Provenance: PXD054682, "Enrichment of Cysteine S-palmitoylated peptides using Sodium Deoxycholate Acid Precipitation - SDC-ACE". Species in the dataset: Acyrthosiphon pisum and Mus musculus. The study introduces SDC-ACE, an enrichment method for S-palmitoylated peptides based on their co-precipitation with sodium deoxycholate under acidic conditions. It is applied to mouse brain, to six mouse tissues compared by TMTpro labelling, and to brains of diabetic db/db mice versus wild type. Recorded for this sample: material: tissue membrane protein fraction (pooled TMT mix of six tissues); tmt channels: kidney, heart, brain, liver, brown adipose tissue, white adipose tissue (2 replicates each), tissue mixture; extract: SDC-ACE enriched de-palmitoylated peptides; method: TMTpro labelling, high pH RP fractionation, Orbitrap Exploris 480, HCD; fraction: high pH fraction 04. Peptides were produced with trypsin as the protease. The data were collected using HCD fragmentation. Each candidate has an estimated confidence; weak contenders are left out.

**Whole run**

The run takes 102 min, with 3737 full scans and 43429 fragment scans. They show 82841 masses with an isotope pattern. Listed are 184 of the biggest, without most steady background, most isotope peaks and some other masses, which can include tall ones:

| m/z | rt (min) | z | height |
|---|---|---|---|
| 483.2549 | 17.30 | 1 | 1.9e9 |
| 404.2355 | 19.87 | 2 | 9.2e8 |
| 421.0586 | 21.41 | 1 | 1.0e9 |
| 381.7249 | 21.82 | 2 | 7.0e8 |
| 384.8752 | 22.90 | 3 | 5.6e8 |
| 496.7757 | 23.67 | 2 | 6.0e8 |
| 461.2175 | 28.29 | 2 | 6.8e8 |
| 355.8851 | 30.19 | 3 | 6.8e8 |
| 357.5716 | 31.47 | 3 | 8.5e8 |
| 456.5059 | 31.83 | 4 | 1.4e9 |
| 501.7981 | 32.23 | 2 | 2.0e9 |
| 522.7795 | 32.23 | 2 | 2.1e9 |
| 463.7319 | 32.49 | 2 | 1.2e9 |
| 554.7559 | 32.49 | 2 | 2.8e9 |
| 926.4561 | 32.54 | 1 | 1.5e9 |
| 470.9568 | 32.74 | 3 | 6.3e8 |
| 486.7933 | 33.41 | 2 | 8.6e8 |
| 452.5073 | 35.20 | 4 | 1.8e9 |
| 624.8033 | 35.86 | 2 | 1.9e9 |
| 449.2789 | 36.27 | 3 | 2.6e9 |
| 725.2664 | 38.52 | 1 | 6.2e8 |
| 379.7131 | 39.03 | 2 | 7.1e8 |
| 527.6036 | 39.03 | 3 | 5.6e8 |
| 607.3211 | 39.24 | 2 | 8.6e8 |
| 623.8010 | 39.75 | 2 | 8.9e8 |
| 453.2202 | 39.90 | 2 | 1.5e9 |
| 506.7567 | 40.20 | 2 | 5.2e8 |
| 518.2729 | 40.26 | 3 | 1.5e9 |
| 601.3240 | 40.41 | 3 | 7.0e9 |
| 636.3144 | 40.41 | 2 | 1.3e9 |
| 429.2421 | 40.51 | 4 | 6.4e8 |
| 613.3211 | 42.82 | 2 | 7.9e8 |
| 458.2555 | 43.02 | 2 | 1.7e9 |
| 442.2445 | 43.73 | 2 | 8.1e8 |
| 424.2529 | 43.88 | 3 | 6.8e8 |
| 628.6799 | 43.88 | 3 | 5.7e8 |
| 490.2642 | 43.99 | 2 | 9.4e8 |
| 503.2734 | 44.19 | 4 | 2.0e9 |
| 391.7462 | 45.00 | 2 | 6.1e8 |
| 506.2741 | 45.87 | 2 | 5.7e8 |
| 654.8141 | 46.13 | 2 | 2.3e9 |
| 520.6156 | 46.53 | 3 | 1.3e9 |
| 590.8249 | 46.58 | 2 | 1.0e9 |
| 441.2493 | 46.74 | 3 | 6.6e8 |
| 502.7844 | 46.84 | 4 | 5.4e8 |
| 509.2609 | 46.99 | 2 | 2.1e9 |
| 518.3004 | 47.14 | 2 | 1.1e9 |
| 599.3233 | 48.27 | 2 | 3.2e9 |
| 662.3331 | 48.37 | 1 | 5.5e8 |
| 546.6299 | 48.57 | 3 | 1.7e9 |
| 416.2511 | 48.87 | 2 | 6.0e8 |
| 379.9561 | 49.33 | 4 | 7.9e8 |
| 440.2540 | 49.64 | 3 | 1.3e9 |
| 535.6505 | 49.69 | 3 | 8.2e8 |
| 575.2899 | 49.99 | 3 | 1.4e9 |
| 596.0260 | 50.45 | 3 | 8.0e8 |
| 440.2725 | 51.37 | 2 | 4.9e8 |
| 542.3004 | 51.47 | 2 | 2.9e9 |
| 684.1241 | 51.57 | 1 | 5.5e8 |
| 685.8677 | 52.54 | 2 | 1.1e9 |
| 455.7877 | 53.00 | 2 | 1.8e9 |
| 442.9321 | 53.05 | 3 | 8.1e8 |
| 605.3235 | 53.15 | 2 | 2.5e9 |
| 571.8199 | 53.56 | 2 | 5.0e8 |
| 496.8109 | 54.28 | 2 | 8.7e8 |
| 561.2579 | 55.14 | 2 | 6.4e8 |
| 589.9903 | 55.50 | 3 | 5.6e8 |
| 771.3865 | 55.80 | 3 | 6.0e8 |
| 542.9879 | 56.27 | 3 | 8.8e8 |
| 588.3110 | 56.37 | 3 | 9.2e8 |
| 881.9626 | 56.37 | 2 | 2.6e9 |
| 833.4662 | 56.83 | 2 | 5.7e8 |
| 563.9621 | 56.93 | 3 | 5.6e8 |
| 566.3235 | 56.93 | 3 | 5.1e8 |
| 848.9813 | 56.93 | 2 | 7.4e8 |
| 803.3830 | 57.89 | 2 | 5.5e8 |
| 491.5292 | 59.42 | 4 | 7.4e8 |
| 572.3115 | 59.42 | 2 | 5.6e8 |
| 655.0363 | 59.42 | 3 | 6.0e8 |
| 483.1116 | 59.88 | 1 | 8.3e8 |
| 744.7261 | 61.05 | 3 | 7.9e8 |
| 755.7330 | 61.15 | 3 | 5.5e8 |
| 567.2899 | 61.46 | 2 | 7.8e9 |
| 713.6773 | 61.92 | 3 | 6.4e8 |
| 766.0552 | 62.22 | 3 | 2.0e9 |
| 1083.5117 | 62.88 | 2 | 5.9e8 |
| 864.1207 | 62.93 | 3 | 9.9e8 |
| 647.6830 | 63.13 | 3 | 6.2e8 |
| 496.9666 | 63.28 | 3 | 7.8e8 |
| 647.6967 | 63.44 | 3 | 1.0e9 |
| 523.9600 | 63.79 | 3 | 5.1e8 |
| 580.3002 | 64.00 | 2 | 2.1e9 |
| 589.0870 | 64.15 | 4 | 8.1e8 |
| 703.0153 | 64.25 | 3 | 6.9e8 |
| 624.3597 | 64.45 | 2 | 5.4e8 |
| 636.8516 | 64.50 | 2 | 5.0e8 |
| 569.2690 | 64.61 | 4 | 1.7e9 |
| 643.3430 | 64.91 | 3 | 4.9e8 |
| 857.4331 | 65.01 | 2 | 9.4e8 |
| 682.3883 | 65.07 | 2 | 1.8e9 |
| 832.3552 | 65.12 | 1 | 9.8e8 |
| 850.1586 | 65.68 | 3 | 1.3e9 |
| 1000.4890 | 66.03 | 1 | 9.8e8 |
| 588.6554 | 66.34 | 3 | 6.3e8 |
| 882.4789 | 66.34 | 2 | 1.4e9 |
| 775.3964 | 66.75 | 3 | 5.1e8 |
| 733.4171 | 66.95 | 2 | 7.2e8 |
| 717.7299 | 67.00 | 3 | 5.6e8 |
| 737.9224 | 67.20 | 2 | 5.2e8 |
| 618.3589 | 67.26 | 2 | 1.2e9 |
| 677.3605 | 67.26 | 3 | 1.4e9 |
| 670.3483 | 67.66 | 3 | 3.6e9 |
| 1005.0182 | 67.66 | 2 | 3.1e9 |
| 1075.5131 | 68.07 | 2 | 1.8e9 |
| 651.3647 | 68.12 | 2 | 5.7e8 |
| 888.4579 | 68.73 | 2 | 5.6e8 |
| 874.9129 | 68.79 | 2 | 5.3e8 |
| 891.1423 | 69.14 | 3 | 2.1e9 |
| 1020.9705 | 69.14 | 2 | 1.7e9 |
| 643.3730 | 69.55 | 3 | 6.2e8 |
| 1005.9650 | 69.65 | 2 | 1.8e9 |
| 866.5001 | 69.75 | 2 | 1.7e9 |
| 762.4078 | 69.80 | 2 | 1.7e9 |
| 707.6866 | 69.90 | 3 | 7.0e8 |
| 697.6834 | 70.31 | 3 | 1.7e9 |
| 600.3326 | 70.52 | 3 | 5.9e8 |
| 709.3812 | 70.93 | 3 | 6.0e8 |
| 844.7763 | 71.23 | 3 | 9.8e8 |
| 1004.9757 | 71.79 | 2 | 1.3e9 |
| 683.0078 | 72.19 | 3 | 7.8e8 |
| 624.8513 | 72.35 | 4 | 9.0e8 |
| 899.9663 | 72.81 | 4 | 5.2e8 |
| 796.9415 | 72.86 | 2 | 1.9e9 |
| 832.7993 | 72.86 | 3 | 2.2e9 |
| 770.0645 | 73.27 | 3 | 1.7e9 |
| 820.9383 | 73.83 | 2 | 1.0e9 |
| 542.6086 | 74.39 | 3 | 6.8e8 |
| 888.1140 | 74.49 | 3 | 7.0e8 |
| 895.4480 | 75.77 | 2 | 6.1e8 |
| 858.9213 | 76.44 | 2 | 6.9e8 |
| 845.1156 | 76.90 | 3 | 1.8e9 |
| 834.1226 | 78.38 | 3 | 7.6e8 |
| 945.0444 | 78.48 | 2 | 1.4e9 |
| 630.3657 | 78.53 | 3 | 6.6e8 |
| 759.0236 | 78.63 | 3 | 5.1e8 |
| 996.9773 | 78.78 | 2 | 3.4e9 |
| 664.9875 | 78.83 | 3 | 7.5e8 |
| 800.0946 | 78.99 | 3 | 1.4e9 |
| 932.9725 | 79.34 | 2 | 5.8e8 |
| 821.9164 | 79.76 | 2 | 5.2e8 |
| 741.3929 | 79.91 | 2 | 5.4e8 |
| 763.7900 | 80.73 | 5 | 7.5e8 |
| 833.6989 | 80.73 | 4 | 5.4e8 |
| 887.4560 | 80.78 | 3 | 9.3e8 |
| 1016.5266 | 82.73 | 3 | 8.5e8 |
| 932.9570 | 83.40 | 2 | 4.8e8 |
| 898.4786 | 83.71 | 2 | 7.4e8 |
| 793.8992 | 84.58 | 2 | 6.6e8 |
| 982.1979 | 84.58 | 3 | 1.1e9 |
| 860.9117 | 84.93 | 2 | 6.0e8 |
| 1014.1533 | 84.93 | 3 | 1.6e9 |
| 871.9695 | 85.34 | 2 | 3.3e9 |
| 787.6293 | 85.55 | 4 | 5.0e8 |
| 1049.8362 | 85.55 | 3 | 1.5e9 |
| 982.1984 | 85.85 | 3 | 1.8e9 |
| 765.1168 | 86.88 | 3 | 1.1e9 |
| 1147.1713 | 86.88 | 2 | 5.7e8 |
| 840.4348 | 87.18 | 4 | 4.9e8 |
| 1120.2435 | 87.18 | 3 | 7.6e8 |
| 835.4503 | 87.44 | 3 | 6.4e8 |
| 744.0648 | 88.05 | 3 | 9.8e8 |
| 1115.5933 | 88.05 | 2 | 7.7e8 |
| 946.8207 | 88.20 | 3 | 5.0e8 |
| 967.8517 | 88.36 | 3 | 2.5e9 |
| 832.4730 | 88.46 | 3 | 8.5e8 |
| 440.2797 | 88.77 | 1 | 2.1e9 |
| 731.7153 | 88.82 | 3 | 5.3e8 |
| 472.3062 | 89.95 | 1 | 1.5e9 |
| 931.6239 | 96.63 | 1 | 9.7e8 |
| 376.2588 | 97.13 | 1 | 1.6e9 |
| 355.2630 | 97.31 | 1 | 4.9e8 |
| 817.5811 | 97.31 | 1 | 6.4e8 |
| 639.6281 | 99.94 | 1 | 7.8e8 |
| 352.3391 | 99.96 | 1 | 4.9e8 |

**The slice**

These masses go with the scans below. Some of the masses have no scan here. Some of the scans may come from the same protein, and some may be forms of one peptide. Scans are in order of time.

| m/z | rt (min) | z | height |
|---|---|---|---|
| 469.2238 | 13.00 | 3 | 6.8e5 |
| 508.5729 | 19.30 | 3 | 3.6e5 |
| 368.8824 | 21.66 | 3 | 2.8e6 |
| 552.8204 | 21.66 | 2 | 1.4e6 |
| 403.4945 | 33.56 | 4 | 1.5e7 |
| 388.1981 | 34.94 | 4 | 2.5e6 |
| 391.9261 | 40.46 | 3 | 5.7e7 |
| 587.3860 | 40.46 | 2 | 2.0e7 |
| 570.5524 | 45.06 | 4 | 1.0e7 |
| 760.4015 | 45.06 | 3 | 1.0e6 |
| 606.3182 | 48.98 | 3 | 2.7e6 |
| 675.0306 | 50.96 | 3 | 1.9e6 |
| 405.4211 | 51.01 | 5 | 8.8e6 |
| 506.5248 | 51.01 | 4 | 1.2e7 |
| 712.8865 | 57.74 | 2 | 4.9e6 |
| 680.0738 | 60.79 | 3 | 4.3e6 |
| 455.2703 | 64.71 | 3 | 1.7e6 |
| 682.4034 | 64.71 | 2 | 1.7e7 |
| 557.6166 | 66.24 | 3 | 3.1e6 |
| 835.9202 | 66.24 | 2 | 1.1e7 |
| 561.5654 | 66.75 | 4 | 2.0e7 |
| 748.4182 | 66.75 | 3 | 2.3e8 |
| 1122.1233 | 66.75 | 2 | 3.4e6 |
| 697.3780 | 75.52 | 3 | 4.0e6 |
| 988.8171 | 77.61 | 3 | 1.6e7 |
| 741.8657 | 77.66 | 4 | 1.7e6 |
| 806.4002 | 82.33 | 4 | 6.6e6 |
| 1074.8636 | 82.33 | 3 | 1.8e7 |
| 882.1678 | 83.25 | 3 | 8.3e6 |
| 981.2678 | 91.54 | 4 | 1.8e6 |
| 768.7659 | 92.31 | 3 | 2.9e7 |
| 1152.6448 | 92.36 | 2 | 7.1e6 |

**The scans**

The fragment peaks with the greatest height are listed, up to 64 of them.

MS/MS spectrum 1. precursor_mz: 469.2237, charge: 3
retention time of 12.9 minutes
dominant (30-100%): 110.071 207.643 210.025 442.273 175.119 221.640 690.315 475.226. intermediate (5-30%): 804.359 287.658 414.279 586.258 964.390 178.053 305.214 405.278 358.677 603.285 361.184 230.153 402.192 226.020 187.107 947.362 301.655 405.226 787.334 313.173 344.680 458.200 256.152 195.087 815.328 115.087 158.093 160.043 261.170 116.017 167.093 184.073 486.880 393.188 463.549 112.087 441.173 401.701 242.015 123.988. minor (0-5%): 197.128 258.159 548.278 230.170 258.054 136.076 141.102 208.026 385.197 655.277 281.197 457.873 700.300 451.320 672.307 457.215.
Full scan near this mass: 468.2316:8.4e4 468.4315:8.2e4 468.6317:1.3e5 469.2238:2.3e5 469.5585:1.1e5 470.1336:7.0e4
Ions assigned: 175.119 = y1 | 361.184 = y3 | 475.226 = y4 | 603.285 = y5 | 690.315 = y6 | 804.359 = y7 | 964.390 = y8 | 442.273 = b1 | 221.640 = b1²⁺ | 301.655 = b2²⁺ | 358.677 = b3²⁺ | 402.192 = b4²⁺ | 158.093 = y1-NH3 | 457.215 = y4-H2O | 458.200 = y4-NH3 | 586.258 = y5-NH3 | 672.307 = y6-H2O | 787.334 = y7-NH3 | 947.362 = y8-NH3 | 393.188 = b4-H2O²⁺ | 414.279 = a1 | 463.549 = parent-NH3³⁺ | 110.071 = immonium H | 112.087 = immonium R-NH3 | 305.214 = tag ion
Top hit: [TMTpro]-HC[Carbamidomethyl]NSQNGER [0.99]
From: Cytosolic acyl coenzyme A thioester hydrolase (Acot7, Q91V12)

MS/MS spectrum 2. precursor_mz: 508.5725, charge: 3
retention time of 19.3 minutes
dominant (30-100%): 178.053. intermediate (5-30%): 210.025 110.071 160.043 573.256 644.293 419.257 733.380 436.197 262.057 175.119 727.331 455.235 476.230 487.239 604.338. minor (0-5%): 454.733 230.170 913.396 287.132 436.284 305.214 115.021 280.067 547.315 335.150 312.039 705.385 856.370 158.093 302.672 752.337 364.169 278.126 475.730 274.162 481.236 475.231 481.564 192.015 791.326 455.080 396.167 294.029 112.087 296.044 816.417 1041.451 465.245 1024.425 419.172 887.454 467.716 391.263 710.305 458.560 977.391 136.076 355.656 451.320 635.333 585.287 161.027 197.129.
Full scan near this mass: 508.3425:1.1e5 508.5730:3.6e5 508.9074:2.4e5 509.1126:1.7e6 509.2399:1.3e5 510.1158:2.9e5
Ions assigned: 175.119 = y1 | 335.150 = y2 | 436.197 = y3 | 573.256 = y4 | 287.132 = y4²⁺ | 644.293 = y5 | 791.326 = y6 | 396.167 = y6²⁺ | 977.391 = y8 | 419.257 = b1 | 547.315 = b2 | 604.338 = b3 | 733.380 = b4 | 158.093 = y1-NH3 | 419.172 = y3-NH3 | 278.126 = y4-H2O²⁺ | 727.331 = y6-CH4SO | 364.169 = y6-CH4SO²⁺ | 856.370 = y7-CH4SO | 913.396 = y8-CH4SO | 1041.451 = y9-CH4SO | 816.417 = b5-CH4SO | 887.454 = b6-CH4SO | 391.263 = a1 | 705.385 = a4 | 487.239 = parent-CH4SO³⁺ | 110.071 = immonium H | 112.087 = immonium R-NH3 | 305.214 = tag ion
Top hit: [TMTpro]-NQGEM[Oxidation]AHTC[Carbamidomethyl]R [0.99]
From: Oxysterol-binding protein 2 (Osbp2, Q5QNQ6)

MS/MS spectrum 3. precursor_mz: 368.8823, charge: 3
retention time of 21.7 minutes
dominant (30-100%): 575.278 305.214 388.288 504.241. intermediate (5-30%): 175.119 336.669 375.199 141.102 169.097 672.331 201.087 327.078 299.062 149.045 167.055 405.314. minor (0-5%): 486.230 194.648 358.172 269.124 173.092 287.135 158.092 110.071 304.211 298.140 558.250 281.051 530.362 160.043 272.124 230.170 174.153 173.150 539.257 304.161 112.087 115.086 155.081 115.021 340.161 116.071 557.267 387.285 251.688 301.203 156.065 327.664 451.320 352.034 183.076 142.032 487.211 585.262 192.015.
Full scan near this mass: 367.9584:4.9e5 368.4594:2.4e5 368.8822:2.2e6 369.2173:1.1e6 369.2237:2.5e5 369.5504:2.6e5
Ions assigned: 175.119 = y1 | 304.161 = y2 | 375.199 = y3 | 504.241 = y4 | 575.278 = y5 | 672.331 = y6 | 336.669 = y6²⁺ | 530.362 = b2 | 301.203 = b3²⁺ | 158.092 = y1-NH3 | 287.135 = y2-NH3 | 358.172 = y3-NH3 | 486.230 = y4-H2O | 487.211 = y4-NH3 | 557.267 = y5-H2O | 558.250 = y5-NH3 | 327.664 = y6-H2O²⁺ | 405.314 = a1 | 141.102 = internal-PA-CO | 169.097 = internal-PA | 173.092 = internal-AE-CO | 183.076 = internal-AE-H2O | 201.087 = internal-AE | 272.124 = internal-AEA | 298.140 = internal-PAE | 112.087 = immonium R-NH3 | 305.214 = tag ion
Top hit: K[TMTpro]PAEAER [0.95]
From: Flotillin-1 (Flot1, O08917)

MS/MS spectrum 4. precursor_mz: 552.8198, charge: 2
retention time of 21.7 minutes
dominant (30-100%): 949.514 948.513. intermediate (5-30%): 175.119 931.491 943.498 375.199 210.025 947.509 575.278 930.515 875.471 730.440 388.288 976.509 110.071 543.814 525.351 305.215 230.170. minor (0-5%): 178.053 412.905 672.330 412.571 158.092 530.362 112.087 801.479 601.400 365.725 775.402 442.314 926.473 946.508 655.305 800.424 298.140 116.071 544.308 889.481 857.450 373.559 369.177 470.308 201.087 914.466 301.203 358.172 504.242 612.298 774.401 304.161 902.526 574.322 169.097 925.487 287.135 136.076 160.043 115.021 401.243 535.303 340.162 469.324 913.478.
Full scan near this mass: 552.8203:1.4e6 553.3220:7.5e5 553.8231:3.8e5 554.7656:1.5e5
The same neutral mass as scan 3, at another charge and at about the same time. Shared peaks include that scan's b2, y1, y2, y3, y4, y5 and y6.
Ions assigned: 175.119 = y1 | 304.161 = y2 | 375.199 = y3 | 504.242 = y4 | 575.278 = y5 | 672.330 = y6 | 530.362 = b2 | 601.400 = b3 | 730.440 = b4 | 365.725 = b4²⁺ | 801.479 = b5 | 401.243 = b5²⁺ | 930.515 = b6 | 158.092 = y1-NH3 | 287.135 = y2-NH3 | 358.172 = y3-NH3 | 655.305 = y6-NH3 | 902.526 = a6 | 543.814 = parent-H2O²⁺ | 544.308 = parent-NH3²⁺ | 298.140 = internal-PAE | 369.177 = internal-PAEA | 112.087 = immonium R-NH3 | 305.215 = tag ion
Top hit: K[TMTpro]PAEAER [0.85]; [TMTpro]-KPAEAER [0.10]
The fragments leave the site open.
From: Flotillin-1 (Flot1, O08917)

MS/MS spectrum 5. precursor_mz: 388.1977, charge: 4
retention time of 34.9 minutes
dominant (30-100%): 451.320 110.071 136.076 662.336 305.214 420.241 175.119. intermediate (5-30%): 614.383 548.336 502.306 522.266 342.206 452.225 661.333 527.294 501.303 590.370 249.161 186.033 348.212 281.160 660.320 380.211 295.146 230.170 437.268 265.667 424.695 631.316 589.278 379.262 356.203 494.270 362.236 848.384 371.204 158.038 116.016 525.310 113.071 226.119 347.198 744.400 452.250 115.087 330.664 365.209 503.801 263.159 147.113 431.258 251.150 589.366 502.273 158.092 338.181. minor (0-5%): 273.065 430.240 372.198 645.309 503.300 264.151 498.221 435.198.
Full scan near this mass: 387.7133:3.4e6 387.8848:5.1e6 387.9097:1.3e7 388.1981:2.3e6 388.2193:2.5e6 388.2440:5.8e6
Ions assigned: 175.119 = y1 | 338.181 = y2 | 452.225 = y3 | 589.278 = y4 | 295.146 = y4²⁺ | 660.320 = y5 | 330.664 = y5²⁺ | 848.384 = y7 | 424.695 = y7²⁺ | 452.250 = b1 | 380.211 = b4²⁺ | 158.092 = y1-NH3 | 435.198 = y3-NH3 | 525.310 = b2-CH4SO | 371.204 = b4-H2O²⁺ | 372.198 = parent-CH4SO⁴⁺ | 110.071 = immonium H | 136.076 = immonium Y | 305.214 = tag ion
Top hit: [TMTpro]-M[Oxidation]HLGMAHNYR [0.99]
From: Alpha-aminoadipic semialdehyde synthase, mitochondrial (Aass, Q99K67)

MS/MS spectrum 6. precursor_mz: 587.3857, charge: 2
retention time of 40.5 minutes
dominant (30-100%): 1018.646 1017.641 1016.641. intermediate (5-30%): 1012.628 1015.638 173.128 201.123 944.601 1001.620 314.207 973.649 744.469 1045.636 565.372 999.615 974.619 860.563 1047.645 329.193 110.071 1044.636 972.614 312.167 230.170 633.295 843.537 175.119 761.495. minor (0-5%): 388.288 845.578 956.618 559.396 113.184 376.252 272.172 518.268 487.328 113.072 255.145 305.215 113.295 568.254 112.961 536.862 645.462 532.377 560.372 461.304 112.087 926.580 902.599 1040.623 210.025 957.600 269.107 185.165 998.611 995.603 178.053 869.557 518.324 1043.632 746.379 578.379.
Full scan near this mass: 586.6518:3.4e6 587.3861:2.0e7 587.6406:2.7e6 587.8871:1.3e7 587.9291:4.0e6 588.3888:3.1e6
Ions assigned: 175.119 = y1 | 272.172 = y2 | 329.193 = y3 | 761.495 = y4 | 860.563 = y5 | 973.649 = y6 | 487.328 = y6²⁺ | 536.862 = y7²⁺ | 201.123 = b2 | 314.207 = b3 | 845.578 = b5 | 902.599 = b6 | 255.145 = y2-NH3 | 312.167 = y3-NH3 | 744.469 = y4-NH3 | 843.537 = y5-NH3 | 956.618 = y6-NH3 | 173.128 = a2 | 578.379 = parent-H2O²⁺ | 645.462 = internal-IVK[TMTpro] | 112.087 = immonium R-NH3 | 305.215 = tag ion
Top hit: TVIVK[TMTpro]GPR [0.99]
From: Large ribosomal subunit protein uL6 (Rpl9, P51410)

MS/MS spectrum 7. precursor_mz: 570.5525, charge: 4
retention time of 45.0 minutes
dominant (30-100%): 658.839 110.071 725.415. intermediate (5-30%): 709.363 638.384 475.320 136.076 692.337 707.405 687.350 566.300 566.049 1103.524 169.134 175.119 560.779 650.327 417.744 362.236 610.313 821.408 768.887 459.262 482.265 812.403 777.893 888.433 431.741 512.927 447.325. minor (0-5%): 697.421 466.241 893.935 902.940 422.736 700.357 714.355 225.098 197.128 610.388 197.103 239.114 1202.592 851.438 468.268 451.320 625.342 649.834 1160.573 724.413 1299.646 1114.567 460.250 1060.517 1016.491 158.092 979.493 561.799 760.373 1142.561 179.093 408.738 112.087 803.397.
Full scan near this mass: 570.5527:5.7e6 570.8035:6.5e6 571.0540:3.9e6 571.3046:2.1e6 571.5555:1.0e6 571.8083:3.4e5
Ions assigned: 175.119 = y1 | 466.241 = y3 | 692.337 = y5 | 560.779 = y9²⁺ | 610.313 = y10²⁺ | 658.839 = y11²⁺ | 709.363 = y12²⁺ | 777.893 = y13²⁺ | 821.408 = y14²⁺ | 902.940 = y15²⁺ | 362.236 = b1 | 475.320 = b2 | 638.384 = b3 | 725.415 = b4 | 431.741 = b5²⁺ | 482.265 = b6²⁺ | 158.092 = y1-NH3 | 888.433 = y7-NH3 | 1016.491 = y8-NH3 | 1103.524 = y9-NH3 | 1202.592 = y10-NH3 | 1299.646 = y11-NH3 | 649.834 = y11-H2O²⁺ | 650.327 = y11-NH3²⁺ | 700.357 = y12-H2O²⁺ | 768.887 = y13-H2O²⁺ | 812.403 = y14-H2O²⁺ | 893.935 = y15-H2O²⁺ | 707.405 = b4-H2O | 422.736 = b5-H2O²⁺ | 447.325 = a2 | 610.388 = a3 | 697.421 = a4 | 566.049 = parent-H2O⁴⁺ | 566.300 = parent-NH3⁴⁺ | 169.134 = internal-PV-CO | 197.103 = internal-SH-CO | 197.128 = internal-PV | 225.098 = internal-SH | 239.114 = internal-HT | 625.342 = internal-PVSQGR | 110.071 = immonium H | 112.087 = immonium R-NH3 | 136.076 = immonium Y
Top hit: [TMTpro]-GIYSHTPVSQGRPEQYR [0.99]
From: Tubulointerstitial nephritis antigen-like (Tinagl1, Q99JR5)

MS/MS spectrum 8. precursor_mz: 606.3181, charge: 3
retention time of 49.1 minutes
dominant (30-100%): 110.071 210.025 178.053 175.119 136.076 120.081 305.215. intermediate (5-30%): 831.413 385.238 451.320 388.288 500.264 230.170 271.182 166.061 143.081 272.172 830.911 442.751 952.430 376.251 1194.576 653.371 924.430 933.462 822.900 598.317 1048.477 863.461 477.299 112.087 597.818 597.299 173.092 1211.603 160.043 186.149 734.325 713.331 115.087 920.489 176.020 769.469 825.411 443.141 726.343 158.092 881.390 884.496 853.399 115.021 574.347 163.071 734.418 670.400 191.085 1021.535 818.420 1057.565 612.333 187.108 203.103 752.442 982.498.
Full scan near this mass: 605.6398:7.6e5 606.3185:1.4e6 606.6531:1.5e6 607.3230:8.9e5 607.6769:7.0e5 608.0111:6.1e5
Ions assigned: 175.119 = y1 | 272.172 = y2 | 271.182 = y4²⁺ | 670.400 = y5 | 769.469 = y6 | 385.238 = y6²⁺ | 884.496 = y7 | 442.751 = y7²⁺ | 500.264 = y8²⁺ | 1211.603 = y10 | 376.251 = b1 | 477.299 = b2 | 818.420 = b5 | 1048.477 = b7 | 158.092 = y1-NH3 | 653.371 = y5-NH3 | 752.442 = y6-NH3 | 982.498 = y8-NH3 | 1194.576 = y10-NH3 | 597.299 = y10-H2O²⁺ | 443.141 = internal-PDDD | 112.087 = immonium R-NH3 | 305.215 = tag ion
Top hit: [TMTpro]-ATEPDDDVELRPR [0.99]
From: Eukaryotic translation initiation factor 2-alpha kinase 3 (Eif2ak3, Q9Z2B5)

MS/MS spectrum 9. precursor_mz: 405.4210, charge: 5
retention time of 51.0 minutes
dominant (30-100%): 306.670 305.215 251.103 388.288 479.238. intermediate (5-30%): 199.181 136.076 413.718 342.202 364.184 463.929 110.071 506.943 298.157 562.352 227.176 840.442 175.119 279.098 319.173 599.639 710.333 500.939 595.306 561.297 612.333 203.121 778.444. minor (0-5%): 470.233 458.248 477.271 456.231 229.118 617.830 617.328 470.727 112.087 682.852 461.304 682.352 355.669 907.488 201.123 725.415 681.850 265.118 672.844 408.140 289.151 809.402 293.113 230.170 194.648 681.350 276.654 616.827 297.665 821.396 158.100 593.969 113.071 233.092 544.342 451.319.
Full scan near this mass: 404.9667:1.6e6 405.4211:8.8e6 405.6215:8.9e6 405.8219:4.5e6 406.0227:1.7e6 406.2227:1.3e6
Ions assigned: 175.119 = y1 | 319.173 = y3 | 612.333 = y5 | 306.670 = y5²⁺ | 364.184 = y6²⁺ | 413.718 = y7²⁺ | 479.238 = y8²⁺ | 463.929 = y9³⁺ | 506.943 = y10³⁺ | 561.297 = y11³⁺ | 599.639 = y12³⁺ | 227.176 = b2 | 342.202 = b3 | 458.248 = y4-NH3 | 595.306 = y5-NH3 | 297.665 = y5-H2O²⁺ | 298.157 = y5-NH3²⁺ | 710.333 = y6-NH3 | 355.669 = y6-NH3²⁺ | 809.402 = y7-NH3 | 470.233 = y8-H2O²⁺ | 470.727 = y8-NH3²⁺ | 199.181 = a2 | 201.123 = internal-ID-CO | 229.118 = internal-ID | 251.103 = internal-DY-CO | 265.118 = internal-YE-CO | 279.098 = internal-DY | 293.113 = internal-YE | 408.140 = internal-DYE | 544.342 = internal-EK[TMTpro]-H2O | 562.352 = internal-EK[TMTpro] | 725.415 = internal-YEK[TMTpro] | 778.444 = internal-K[TMTpro]MVD | 840.442 = internal-DYEK[TMTpro] | 110.071 = immonium H | 112.087 = immonium R-NH3 | 136.076 = immonium Y | 305.215 = tag ion
Top hit: LIDYEK[TMTpro]MVDHRGSR [0.99]
From: Alpha-aminoadipic semialdehyde synthase, mitochondrial (Aass, Q99K67)

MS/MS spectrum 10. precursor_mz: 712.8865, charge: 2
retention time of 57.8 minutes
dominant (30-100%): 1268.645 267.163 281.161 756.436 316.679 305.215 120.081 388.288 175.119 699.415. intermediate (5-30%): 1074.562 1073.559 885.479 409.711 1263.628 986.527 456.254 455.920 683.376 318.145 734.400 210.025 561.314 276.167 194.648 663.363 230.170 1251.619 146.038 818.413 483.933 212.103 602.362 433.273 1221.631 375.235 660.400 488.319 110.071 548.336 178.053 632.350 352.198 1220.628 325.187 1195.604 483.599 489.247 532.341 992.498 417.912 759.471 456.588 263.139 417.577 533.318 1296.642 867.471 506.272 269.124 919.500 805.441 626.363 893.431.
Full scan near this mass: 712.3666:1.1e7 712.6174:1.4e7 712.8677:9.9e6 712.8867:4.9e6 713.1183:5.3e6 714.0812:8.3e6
Ions assigned: 175.119 = y1 | 506.272 = y4 | 893.431 = y7 | 992.498 = y8 | 433.273 = b1 | 532.341 = b2 | 660.400 = b3 | 759.471 = b4 | 919.500 = b5 | 489.247 = y4-NH3 | 120.081 = immonium F | 305.215 = tag ion
Top hit: [TMTpro]-QVQVC[Carbamidomethyl]PSFR [0.90]
From: BAI1-associated protein 3 (Baiap3, Q80TT2)

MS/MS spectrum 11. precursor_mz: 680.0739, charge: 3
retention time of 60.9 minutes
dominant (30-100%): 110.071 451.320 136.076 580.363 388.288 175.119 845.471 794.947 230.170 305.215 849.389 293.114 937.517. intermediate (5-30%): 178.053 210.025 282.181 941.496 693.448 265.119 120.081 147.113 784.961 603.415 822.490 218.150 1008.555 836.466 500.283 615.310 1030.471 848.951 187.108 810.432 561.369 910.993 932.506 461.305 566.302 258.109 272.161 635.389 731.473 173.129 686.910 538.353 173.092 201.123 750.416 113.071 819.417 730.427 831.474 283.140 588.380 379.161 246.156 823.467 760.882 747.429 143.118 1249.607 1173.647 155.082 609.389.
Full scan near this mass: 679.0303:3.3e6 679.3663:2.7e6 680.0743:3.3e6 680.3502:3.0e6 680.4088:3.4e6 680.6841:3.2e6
Ions assigned: 451.320 = y1 | 580.363 = y2 | 693.448 = y3 | 822.490 = y4 | 937.517 = y5 | 1008.555 = y6 | 784.961 = y8²⁺ | 187.108 = b2 | 282.181 = b3-H2O | 272.161 = internal-SIA | 603.415 = internal-AVK[TMTpro] | 731.473 = internal-AVK[TMTpro]Q | 747.429 = internal-K[TMTpro]QAD | 305.215 = tag ion
Top hit: VSIAVK[TMTpro]QADEIEK[TMTpro] [0.99]
From: Actin-related protein 2/3 complex subunit 4 (Arpc4, P59999)

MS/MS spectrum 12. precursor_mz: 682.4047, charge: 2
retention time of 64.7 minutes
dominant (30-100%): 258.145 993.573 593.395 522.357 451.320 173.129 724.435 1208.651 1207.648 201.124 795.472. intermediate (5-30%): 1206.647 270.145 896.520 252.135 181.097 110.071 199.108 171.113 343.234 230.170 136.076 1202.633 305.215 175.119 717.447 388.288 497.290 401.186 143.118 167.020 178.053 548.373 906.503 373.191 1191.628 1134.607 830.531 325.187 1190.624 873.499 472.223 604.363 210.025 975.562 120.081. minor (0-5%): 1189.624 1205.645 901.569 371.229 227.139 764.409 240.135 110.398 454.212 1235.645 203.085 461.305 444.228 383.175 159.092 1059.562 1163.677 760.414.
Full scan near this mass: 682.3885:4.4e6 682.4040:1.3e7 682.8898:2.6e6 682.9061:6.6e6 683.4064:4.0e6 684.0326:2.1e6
Ions assigned: 451.320 = y1 | 522.357 = y2 | 593.395 = y3 | 724.435 = y4 | 795.472 = y5 | 896.520 = y6 | 993.573 = y7 | 497.290 = y7²⁺ | 1163.677 = y9 | 201.124 = b2 | 258.145 = b3 | 371.229 = b4 | 975.562 = y7-H2O | 240.135 = b3-H2O | 173.129 = a2 | 343.234 = a4 | 143.118 = internal-GL-CO | 171.113 = internal-GL | 181.097 = internal-PT-H2O | 199.108 = internal-PT | 203.085 = internal-AM | 252.135 = internal-PTA-H2O | 270.145 = internal-PTA | 401.186 = internal-PTAM | 472.223 = internal-PTAMA | 305.215 = tag ion
Top hit: TVGLPTAMAAK[TMTpro] [0.99]
From: Alpha-aminoadipic semialdehyde synthase, mitochondrial (Aass, Q99K67)

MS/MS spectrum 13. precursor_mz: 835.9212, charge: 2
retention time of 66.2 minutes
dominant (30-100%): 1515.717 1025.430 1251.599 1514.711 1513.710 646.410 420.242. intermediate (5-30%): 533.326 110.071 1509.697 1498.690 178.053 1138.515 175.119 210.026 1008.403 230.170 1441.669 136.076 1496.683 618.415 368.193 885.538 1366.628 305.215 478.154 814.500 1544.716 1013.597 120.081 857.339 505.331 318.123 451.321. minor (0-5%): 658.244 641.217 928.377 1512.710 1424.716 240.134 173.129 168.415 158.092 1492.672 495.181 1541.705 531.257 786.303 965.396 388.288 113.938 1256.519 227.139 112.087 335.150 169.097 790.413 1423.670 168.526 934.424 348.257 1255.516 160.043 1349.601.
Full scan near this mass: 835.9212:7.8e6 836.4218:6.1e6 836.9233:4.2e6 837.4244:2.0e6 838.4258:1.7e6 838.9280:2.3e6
Ions assigned: 175.119 = y1 | 335.150 = y2 | 495.181 = y3 | 658.244 = y4 | 786.303 = y5 | 857.339 = y6 | 928.377 = y7 | 1025.430 = y8 | 1138.515 = y9 | 1251.599 = y10 | 420.242 = b1 | 533.326 = b2 | 646.410 = b3 | 814.500 = b5 | 885.538 = b6 | 1013.597 = b7 | 158.092 = y1-NH3 | 318.123 = y2-NH3 | 478.154 = y3-NH3 | 641.217 = y4-NH3 | 1008.403 = y8-NH3 | 505.331 = a2 | 618.415 = a3 | 169.097 = internal-PA | 240.134 = internal-PAA | 368.193 = internal-PAAQ | 531.257 = internal-PAAQY | 112.087 = immonium R-NH3 | 136.076 = immonium Y | 305.215 = tag ion
Top hit: [TMTpro]-DLLPAAQYC[Carbamidomethyl]C[Carbamidomethyl]R [0.99]
From: Fibronectin type III domain-containing protein 3B (Fndc3b, Q6NWW9)

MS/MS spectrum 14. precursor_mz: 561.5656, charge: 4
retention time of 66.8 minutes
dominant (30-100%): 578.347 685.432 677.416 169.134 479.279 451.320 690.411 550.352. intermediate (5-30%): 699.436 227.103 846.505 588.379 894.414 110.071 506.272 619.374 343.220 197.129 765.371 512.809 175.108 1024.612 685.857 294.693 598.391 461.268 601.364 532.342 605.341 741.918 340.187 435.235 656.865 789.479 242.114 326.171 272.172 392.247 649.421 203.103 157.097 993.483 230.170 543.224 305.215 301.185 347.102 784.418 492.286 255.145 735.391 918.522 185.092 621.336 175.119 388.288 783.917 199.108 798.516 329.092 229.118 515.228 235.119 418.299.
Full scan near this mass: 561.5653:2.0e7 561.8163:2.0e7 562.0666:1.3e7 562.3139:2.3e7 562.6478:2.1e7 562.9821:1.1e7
Ions assigned: 451.320 = y1 | 588.379 = y2 | 294.693 = y2²⁺ | 685.432 = y3 | 343.220 = y3²⁺ | 798.516 = y4 | 1024.612 = y6 | 512.809 = y6²⁺ | 621.336 = y8²⁺ | 685.857 = y9²⁺ | 735.391 = y10²⁺ | 783.917 = y11²⁺ | 392.247 = b1 | 479.279 = b2 | 578.347 = b3 | 677.416 = b4 | 461.268 = b2-H2O | 550.352 = a3 | 649.421 = a4 | 169.134 = internal-VP-CO | 197.129 = internal-VP | 199.108 = internal-PE-CO | 227.103 = internal-PE | 229.118 = internal-VE | 235.119 = internal-PH | 326.171 = internal-PVE | 329.092 = internal-EGC[Carbamidomethyl]-H2O | 340.187 = internal-PEL | 347.102 = internal-EGC[Carbamidomethyl] | 543.224 = internal-PVEGC[Carbamidomethyl] | 110.071 = immonium H | 305.215 = tag ion | 784.418 = y11²⁺ iso1
Top hit: [TMTpro]-SSVVPVEGC[Carbamidomethyl]PELPHK[TMTpro] [0.99]
From: Alpha-aminoadipic semialdehyde synthase, mitochondrial (Aass, Q99K67)
Likely co-fragmented peptide: [TMTpro]-LNSAVEC[Carbamidomethyl]VAYPR (3+), giving 175.119 = y1 | 272.172 = y2 | 435.235 = y3 | 506.272 = y4 | 532.342 = b2 | 605.341 = y5 | 619.374 = b3 | 690.411 = b4 | 765.371 = y6 | 789.479 = b5 | 894.414 = y7 | 918.522 = b6 | 993.483 = y8

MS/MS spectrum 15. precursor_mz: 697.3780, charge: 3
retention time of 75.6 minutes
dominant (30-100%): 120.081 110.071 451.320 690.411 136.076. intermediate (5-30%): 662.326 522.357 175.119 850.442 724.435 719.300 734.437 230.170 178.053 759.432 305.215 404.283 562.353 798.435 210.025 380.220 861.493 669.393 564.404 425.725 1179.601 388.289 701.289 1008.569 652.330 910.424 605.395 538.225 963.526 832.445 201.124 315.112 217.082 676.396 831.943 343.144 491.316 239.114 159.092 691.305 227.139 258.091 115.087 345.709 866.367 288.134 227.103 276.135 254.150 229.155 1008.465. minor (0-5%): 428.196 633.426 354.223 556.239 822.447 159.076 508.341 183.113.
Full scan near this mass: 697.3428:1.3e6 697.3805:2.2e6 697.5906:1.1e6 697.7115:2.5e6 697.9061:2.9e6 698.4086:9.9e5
Ions assigned: 451.320 = y1 | 522.357 = y2 | 669.393 = y3 | 798.435 = y4 | 404.283 = b1 | 491.316 = b2 | 562.353 = b3 | 690.411 = b4 | 850.442 = b5 | 963.526 = b6 | 1179.601 = b8 | 605.395 = y3-CH4SO | 734.437 = y4-CH4SO | 822.447 = a5 | 305.215 = tag ion
Top hit: [TMTpro]-VSAQC[Carbamidomethyl]LSEIEM[Oxidation]AK[TMTpro] [0.99]
From: Flotillin-1 (Flot1, O08917)

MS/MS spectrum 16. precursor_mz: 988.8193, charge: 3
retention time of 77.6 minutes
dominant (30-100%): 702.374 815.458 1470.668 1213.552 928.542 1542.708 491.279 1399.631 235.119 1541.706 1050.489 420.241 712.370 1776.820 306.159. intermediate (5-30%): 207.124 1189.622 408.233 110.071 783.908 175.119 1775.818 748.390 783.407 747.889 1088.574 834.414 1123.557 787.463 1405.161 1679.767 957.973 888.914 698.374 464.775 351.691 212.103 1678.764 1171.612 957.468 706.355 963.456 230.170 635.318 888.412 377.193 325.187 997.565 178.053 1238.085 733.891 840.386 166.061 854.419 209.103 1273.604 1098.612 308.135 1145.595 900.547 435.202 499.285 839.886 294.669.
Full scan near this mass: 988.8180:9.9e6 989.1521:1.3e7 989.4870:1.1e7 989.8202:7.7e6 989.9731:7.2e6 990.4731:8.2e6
Ions assigned: 175.119 = y1 | 306.159 = y2 | 435.202 = y3 | 635.318 = y5 | 706.355 = y6 | 834.414 = y7 | 963.456 = y8 | 1050.489 = y9 | 1213.552 = y10 | 1399.631 = y11 | 1470.668 = y12 | 1541.706 = y13 | 1678.764 = y14 | 839.886 = y14²⁺ | 1775.818 = y15 | 888.412 = y15²⁺ | 420.241 = b1 | 491.279 = b2 | 702.374 = b4 | 815.458 = b5 | 928.542 = b6 | 1088.574 = b7 | 1189.622 = b8 | 712.370 = b10²⁺ | 747.889 = b11²⁺ | 783.407 = b12²⁺ | 957.973 = b14²⁺ | 1171.612 = b8-H2O | 787.463 = a5 | 900.547 = a6 | 207.124 = internal-PH-CO | 209.103 = internal-HA | 212.103 = internal-PN | 235.119 = internal-PH | 325.187 = internal-PNL | 377.193 = internal-PHAA | 110.071 = immonium H | 748.390 = b11²⁺ iso1 | 783.908 = b12²⁺ iso1 | 840.386 = y14²⁺ iso1 | 888.914 = y15²⁺ iso1 | 1542.708 = y13 iso1 | 1679.767 = y14 iso1 | 1776.820 = y15 iso1
Top hit: [TMTpro]-DAPNLIC[Carbamidomethyl]TPHAAWYSEQASIEMR [0.99]
From: C-terminal-binding protein 1 (Ctbp1, O88712)

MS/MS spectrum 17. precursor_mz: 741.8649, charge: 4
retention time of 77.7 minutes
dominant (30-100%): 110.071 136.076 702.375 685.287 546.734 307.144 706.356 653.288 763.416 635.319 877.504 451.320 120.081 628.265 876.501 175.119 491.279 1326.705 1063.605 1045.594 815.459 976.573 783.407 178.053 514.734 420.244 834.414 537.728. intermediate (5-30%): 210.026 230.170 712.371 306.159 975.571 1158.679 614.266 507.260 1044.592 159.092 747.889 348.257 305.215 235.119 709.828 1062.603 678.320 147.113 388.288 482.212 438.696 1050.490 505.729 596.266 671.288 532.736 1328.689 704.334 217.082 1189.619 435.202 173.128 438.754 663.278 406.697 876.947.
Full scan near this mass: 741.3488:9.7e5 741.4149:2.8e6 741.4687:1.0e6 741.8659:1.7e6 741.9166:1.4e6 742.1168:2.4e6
The same neutral mass as scan 16, at another charge and at about the same time. The peaks in common include scan 16's b12²⁺, y1, y2, y3, y5, y6, y7 and y9.
Ions assigned: 175.119 = y1 | 306.159 = y2 | 435.202 = y3 | 635.319 = y5 | 706.356 = y6 | 834.414 = y7 | 1050.490 = y9 | 420.244 = b1 | 491.279 = b2 | 702.375 = b4 | 815.459 = b5 | 1189.619 = b8 | 712.371 = b10²⁺ | 747.889 = b11²⁺ | 783.407 = b12²⁺ | 110.071 = immonium H | 136.076 = immonium Y | 159.092 = immonium W | 305.215 = tag ion
Top hit: [TMTpro]-DAPNLIC[Carbamidomethyl]TPHAAWYSEQASIEMR [0.99]
From: C-terminal-binding protein 1 (Ctbp1, O88712)

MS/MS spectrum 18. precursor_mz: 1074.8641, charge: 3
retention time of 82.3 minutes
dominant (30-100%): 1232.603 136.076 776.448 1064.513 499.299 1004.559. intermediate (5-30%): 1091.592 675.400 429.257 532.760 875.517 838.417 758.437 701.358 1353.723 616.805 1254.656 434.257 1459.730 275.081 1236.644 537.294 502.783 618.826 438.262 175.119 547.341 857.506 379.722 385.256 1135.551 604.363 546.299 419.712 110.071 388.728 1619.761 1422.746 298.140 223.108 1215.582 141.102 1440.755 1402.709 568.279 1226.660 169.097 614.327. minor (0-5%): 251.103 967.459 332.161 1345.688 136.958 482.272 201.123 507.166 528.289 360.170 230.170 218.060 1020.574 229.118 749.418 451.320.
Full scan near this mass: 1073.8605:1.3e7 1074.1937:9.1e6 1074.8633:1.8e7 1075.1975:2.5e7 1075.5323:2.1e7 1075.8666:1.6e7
Ions assigned: 175.119 = y1 | 385.256 = y3 | 499.299 = y4 | 614.327 = y5 | 701.358 = y6 | 838.417 = y7 | 419.712 = y7²⁺ | 967.459 = y8 | 1064.513 = y9 | 532.760 = y9²⁺ | 1135.551 = y10 | 568.279 = y10²⁺ | 1232.603 = y11 | 616.805 = y11²⁺ | 1345.688 = y12 | 1402.709 = y13 | 1459.730 = y14 | 1619.761 = y15 | 434.257 = b1 | 547.341 = b2 | 604.363 = b3 | 675.400 = b4 | 776.448 = b5 | 875.517 = b6 | 1004.559 = b7 | 1091.592 = b8 | 1254.656 = b9 | 1353.723 = b10 | 1440.755 = b11 | 482.272 = y4-NH3 | 1215.582 = y11-NH3 | 758.437 = b5-H2O | 857.506 = b6-H2O | 1236.644 = b9-H2O | 1422.746 = b11-H2O | 1226.660 = a9 | 141.102 = internal-PA-CO | 169.097 = internal-PA | 201.123 = internal-TV | 218.060 = internal-C[Carbamidomethyl]G | 223.108 = internal-SY-CO | 229.118 = internal-VE | 251.103 = internal-SY | 275.081 = internal-C[Carbamidomethyl]GG | 298.140 = internal-APE | 110.071 = immonium H | 136.076 = immonium Y
Top hit: [TMTpro]-ELGATVESYVSYC[Carbamidomethyl]GGLPAPEHSDNPLR [0.99]
From: Alpha-aminoadipic semialdehyde synthase, mitochondrial (Aass, Q99K67)

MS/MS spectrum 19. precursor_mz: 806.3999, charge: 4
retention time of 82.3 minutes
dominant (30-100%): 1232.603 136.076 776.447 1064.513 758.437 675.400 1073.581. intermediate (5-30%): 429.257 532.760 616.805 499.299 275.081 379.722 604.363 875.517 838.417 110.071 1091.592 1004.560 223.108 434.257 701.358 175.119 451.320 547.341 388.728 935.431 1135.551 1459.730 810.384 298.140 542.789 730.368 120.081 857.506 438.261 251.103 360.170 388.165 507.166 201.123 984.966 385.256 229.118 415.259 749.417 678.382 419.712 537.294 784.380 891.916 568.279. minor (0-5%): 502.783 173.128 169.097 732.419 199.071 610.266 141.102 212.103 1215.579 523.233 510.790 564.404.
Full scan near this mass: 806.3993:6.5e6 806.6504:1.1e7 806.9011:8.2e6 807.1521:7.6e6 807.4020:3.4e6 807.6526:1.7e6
Same neutral mass as scan 18, in a different charge state and at about the same time. The peaks in common include scan 18's y7²⁺, y9, y9²⁺, y10, y10²⁺, y11, y11²⁺ and y14.
Ions assigned: 175.119 = y1 | 385.256 = y3 | 499.299 = y4 | 701.358 = y6 | 838.417 = y7 | 419.712 = y7²⁺ | 1064.513 = y9 | 532.760 = y9²⁺ | 1135.551 = y10 | 568.279 = y10²⁺ | 1232.603 = y11 | 616.805 = y11²⁺ | 1459.730 = y14 | 730.368 = y14²⁺ | 810.384 = y15²⁺ | 891.916 = y16²⁺ | 935.431 = y17²⁺ | 984.966 = y18²⁺ | 434.257 = b1 | 547.341 = b2 | 604.363 = b3 | 675.400 = b4 | 776.447 = b5 | 875.517 = b6 | 1004.560 = b7 | 1091.592 = b8 | 1215.579 = y11-NH3 | 758.437 = b5-H2O | 857.506 = b6-H2O | 1073.581 = b8-H2O | 141.102 = internal-PA-CO | 169.097 = internal-PA | 173.128 = internal-TV-CO | 201.123 = internal-TV | 212.103 = internal-NP | 223.108 = internal-SY-CO | 229.118 = internal-VE | 251.103 = internal-SY | 275.081 = internal-C[Carbamidomethyl]GG | 298.140 = internal-APE | 388.165 = internal-C[Carbamidomethyl]GGL | 110.071 = immonium H | 136.076 = immonium Y
Top hit: [TMTpro]-ELGATVESYVSYC[Carbamidomethyl]GGLPAPEHSDNPLR [0.99]
From: Alpha-aminoadipic semialdehyde synthase, mitochondrial (Aass, Q99K67)

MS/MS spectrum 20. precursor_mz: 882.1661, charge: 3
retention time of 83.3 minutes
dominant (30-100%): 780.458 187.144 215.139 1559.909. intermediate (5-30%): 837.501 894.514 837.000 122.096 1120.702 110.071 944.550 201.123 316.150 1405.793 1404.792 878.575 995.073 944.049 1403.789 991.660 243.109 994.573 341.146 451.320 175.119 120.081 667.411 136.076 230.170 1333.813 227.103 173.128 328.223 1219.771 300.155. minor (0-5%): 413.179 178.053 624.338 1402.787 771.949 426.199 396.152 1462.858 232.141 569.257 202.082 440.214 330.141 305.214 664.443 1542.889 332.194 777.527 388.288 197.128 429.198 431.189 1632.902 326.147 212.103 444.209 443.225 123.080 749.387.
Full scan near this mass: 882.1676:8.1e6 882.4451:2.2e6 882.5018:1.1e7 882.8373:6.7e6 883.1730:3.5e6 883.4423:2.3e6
Ions assigned: 175.119 = y1 | 232.141 = y2 | 664.443 = y3 | 777.527 = y4 | 878.575 = y5 | 991.660 = y6 | 1120.702 = y7 | 1219.771 = y8 | 1333.813 = y9 | 667.411 = y9²⁺ | 1462.858 = y10 | 1559.909 = y11 | 780.458 = y11²⁺ | 837.000 = y12²⁺ | 894.514 = y13²⁺ | 944.049 = y14²⁺ | 994.573 = y15²⁺ | 215.139 = b2 | 328.223 = b3 | 1542.889 = y11-NH3 | 771.949 = y11-NH3²⁺ | 197.128 = b2-H2O | 187.144 = a2 | 173.128 = internal-LS-CO | 201.123 = internal-LS | 202.082 = internal-SN | 227.103 = internal-PE | 243.109 = internal-NQ | 316.150 = internal-TVD | 330.141 = internal-SNQ | 341.146 = internal-PEN | 431.189 = internal-SNQT | 440.214 = internal-PENV | 443.225 = internal-LSNQ | 444.209 = internal-QTVD | 569.257 = internal-PENVE | 305.214 = tag ion | 837.501 = y12²⁺ iso1 | 944.550 = y14²⁺ iso1 | 995.073 = y15²⁺ iso1
Top hit: TILSNQTVDIPENVEITLK[TMTpro]GR [0.99]
From: Large ribosomal subunit protein uL6 (Rpl9, P51410)

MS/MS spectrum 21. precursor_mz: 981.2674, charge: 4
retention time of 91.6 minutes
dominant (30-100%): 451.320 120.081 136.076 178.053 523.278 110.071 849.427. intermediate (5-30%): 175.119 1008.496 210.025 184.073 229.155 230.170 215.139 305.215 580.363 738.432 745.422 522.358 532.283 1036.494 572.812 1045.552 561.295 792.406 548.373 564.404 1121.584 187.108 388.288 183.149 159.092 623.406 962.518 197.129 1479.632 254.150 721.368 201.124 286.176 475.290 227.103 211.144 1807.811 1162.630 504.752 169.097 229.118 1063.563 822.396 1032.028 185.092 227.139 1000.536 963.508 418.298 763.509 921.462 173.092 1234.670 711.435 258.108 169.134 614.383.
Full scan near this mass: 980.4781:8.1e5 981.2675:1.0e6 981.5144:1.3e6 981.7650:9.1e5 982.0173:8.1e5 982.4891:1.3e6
Ions assigned: 451.320 = y1 | 522.358 = y2 | 623.406 = y3 | 738.432 = y4 | 1032.028 = y16²⁺ | 721.368 = b4 | 792.406 = b5 | 849.427 = b6 | 962.518 = b7 | 1063.563 = b8 | 1162.630 = b9 | 1045.552 = b8-H2O | 110.071 = immonium H | 305.215 = tag ion
Top hit: [TMTpro]-SVDDAGITVIGELGLDPGLDHMLAM[Oxidation]ETIDTAK[TMTpro] [0.60]; [TMTpro]-SVDDAGITVIGELGLDPGLDHM[Oxidation]LAMETIDTAK[TMTpro] [0.30]
The fragments leave the site open.
From: Alpha-aminoadipic semialdehyde synthase, mitochondrial (Aass, Q99K67)

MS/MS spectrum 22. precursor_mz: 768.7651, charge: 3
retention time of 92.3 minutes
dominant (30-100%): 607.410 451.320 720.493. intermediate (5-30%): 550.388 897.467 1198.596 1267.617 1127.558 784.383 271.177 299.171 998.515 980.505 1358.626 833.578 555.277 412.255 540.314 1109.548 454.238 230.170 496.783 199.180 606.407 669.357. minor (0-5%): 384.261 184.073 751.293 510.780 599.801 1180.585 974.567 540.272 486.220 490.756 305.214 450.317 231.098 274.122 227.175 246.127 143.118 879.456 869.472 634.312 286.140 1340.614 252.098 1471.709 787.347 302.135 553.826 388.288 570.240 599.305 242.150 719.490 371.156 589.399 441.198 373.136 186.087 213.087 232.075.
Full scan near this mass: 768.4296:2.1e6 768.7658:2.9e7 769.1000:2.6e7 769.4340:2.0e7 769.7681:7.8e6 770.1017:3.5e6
Ions assigned: 451.320 = y1 | 550.388 = y2 | 607.410 = y3 | 720.493 = y4 | 833.578 = y5 | 186.087 = b3 | 299.171 = b4 | 412.255 = b5 | 540.314 = b6 | 669.357 = b7 | 784.383 = b8 | 897.467 = b9 | 998.515 = b10 | 1127.558 = b11 | 1198.596 = b12 | 1358.626 = b13 | 1471.709 = b14 | 589.399 = y3-H2O | 879.456 = b9-H2O | 980.505 = b10-H2O | 1109.548 = b11-H2O | 1180.585 = b12-H2O | 1340.614 = b13-H2O | 271.177 = a4 | 384.261 = a5 | 869.472 = a9 | 199.180 = internal-IL-CO | 213.087 = internal-TE-H2O | 227.175 = internal-IL | 231.098 = internal-TE | 232.075 = internal-AC[Carbamidomethyl] | 242.150 = internal-LQ | 246.127 = internal-C[Carbamidomethyl]L-CO | 274.122 = internal-C[Carbamidomethyl]L | 302.135 = internal-TEA | 373.136 = internal-QED | 486.220 = internal-LQED | 305.214 = tag ion
Top hit: AGGILQEDITEAC[Carbamidomethyl]LILGVK[TMTpro] [0.99]
From: Alpha-aminoadipic semialdehyde synthase, mitochondrial (Aass, Q99K67)

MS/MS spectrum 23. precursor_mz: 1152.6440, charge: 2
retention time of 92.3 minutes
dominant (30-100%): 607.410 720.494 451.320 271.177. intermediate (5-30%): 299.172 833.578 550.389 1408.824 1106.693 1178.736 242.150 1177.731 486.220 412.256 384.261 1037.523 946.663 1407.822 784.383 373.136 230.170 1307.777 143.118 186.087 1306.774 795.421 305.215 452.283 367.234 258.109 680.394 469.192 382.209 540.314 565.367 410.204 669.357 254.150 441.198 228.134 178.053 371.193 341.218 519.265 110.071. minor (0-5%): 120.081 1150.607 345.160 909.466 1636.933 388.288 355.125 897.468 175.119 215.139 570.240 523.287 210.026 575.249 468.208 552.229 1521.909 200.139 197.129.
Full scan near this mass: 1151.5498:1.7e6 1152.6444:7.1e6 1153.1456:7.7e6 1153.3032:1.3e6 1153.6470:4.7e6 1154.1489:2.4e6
The same neutral mass as scan 22, in a different charge state and at about the same time. Shared peaks include scan 22's b7, b8, b9, y1, y2, y3, y4 and y5.
Ions assigned: 451.320 = y1 | 550.389 = y2 | 607.410 = y3 | 720.494 = y4 | 833.578 = y5 | 946.663 = y6 | 1106.693 = y7 | 1177.731 = y8 | 1306.774 = y9 | 1407.822 = y10 | 186.087 = b3 | 299.172 = b4 | 412.256 = b5 | 540.314 = b6 | 669.357 = b7 | 784.383 = b8 | 897.468 = b9 | 523.287 = b6-NH3 | 271.177 = a4 | 384.261 = a5 | 197.129 = internal-IT-H2O | 215.139 = internal-IT | 228.134 = internal-GGI | 242.150 = internal-LQ | 258.109 = internal-QE | 341.218 = internal-GGIL | 345.160 = internal-AC[Carbamidomethyl]L | 355.125 = internal-QED-H2O | 371.193 = internal-LQE | 373.136 = internal-QED | 486.220 = internal-LQED | 305.215 = tag ion | 1178.736 = y8 iso1 | 1307.777 = y9 iso1 | 1408.824 = y10 iso1
Top hit: AGGILQEDITEAC[Carbamidomethyl]LILGVK[TMTpro] [0.99]
From: Alpha-aminoadipic semialdehyde synthase, mitochondrial (Aass, Q99K67)

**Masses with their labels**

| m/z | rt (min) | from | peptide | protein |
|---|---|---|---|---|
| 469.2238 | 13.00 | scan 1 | [TMTpro]-HC[Carbamidomethyl]NSQNGER | Acot7 |
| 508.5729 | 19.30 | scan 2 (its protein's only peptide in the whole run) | [TMTpro]-NQGEM[Oxidation]AHTC[Carbamidomethyl]R | Osbp2 (rests on one peptide) |
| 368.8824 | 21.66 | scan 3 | K[TMTpro]PAEAER | Flot1 |
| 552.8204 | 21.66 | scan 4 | K[TMTpro]PAEAER (site uncertain) | Flot1 |
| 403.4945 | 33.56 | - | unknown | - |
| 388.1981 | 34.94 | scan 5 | [TMTpro]-M[Oxidation]HLGMAHNYR | Aass |
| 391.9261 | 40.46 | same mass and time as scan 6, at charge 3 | TVIVK[TMTpro]GPR | Rpl9 |
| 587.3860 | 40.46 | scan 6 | TVIVK[TMTpro]GPR | Rpl9 |
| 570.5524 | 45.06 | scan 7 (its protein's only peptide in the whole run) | [TMTpro]-GIYSHTPVSQGRPEQYR | Tinagl1 (rests on one peptide) |
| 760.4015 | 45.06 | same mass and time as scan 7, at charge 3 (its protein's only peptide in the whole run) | [TMTpro]-GIYSHTPVSQGRPEQYR | Tinagl1 (rests on one peptide) |
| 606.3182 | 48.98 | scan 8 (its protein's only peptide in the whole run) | [TMTpro]-ATEPDDDVELRPR | Eif2ak3 (rests on one peptide) |
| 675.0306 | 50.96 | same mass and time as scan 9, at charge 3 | LIDYEK[TMTpro]MVDHRGSR | Aass |
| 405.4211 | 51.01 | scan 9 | LIDYEK[TMTpro]MVDHRGSR | Aass |
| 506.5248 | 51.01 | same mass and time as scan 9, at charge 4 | LIDYEK[TMTpro]MVDHRGSR | Aass |
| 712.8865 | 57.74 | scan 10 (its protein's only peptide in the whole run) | [TMTpro]-QVQVC[Carbamidomethyl]PSFR | Baiap3 (rests on one peptide) |
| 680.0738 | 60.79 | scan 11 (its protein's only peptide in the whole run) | VSIAVK[TMTpro]QADEIEK[TMTpro] | Arpc4 (rests on one peptide) |
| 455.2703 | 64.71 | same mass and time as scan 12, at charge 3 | TVGLPTAMAAK[TMTpro] | Aass |
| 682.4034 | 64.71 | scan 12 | TVGLPTAMAAK[TMTpro] | Aass |
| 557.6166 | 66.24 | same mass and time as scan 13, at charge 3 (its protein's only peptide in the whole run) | [TMTpro]-DLLPAAQYC[Carbamidomethyl]C[Carbamidomethyl]R | Fndc3b (rests on one peptide) |
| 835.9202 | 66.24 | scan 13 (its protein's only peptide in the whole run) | [TMTpro]-DLLPAAQYC[Carbamidomethyl]C[Carbamidomethyl]R | Fndc3b (rests on one peptide) |
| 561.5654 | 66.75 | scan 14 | [TMTpro]-SSVVPVEGC[Carbamidomethyl]PELPHK[TMTpro] | Aass |
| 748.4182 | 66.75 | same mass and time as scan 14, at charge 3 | [TMTpro]-SSVVPVEGC[Carbamidomethyl]PELPHK[TMTpro] | Aass |
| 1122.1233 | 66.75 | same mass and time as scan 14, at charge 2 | [TMTpro]-SSVVPVEGC[Carbamidomethyl]PELPHK[TMTpro] | Aass |
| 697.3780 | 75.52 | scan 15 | [TMTpro]-VSAQC[Carbamidomethyl]LSEIEM[Oxidation]AK[TMTpro] | Flot1 |
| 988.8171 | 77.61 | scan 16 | [TMTpro]-DAPNLIC[Carbamidomethyl]TPHAAWYSEQASIEMR | Ctbp1 |
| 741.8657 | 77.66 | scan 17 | [TMTpro]-DAPNLIC[Carbamidomethyl]TPHAAWYSEQASIEMR | Ctbp1 |
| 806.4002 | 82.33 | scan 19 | [TMTpro]-ELGATVESYVSYC[Carbamidomethyl]GGLPAPEHSDNPLR | Aass |
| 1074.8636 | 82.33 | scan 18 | [TMTpro]-ELGATVESYVSYC[Carbamidomethyl]GGLPAPEHSDNPLR | Aass |
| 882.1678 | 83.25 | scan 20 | TILSNQTVDIPENVEITLK[TMTpro]GR | Rpl9 |
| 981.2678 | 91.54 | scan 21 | [TMTpro]-SVDDAGITVIGELGLDPGLDHMLAM[Oxidation]ETIDTAK[TMTpro] (site uncertain) | Aass |
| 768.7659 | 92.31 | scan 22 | AGGILQEDITEAC[Carbamidomethyl]LILGVK[TMTpro] | Aass |
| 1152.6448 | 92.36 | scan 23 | AGGILQEDITEAC[Carbamidomethyl]LILGVK[TMTpro] | Aass |

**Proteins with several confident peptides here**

- Scans 3, 4 and 15: 2 peptides of Flotillin-1 (Flot1, O08917). These scans cover residues 199-211 and 285-291 of its 428 residues.
- Scans 5, 9, 12, 14, 18, 19, 21, 22 and 23: 7 peptides of Alpha-aminoadipic semialdehyde synthase, mitochondrial (Aass, Q99K67). These scans cover residues 75-93, 133-146, 180-189, 334-348, 589-647 and 873-883 of its 926 residues.
- Scans 6 and 20: 2 peptides of Large ribosomal subunit protein uL6 (Rpl9, P51410). These scans cover residues 3-31 of its 192 residues.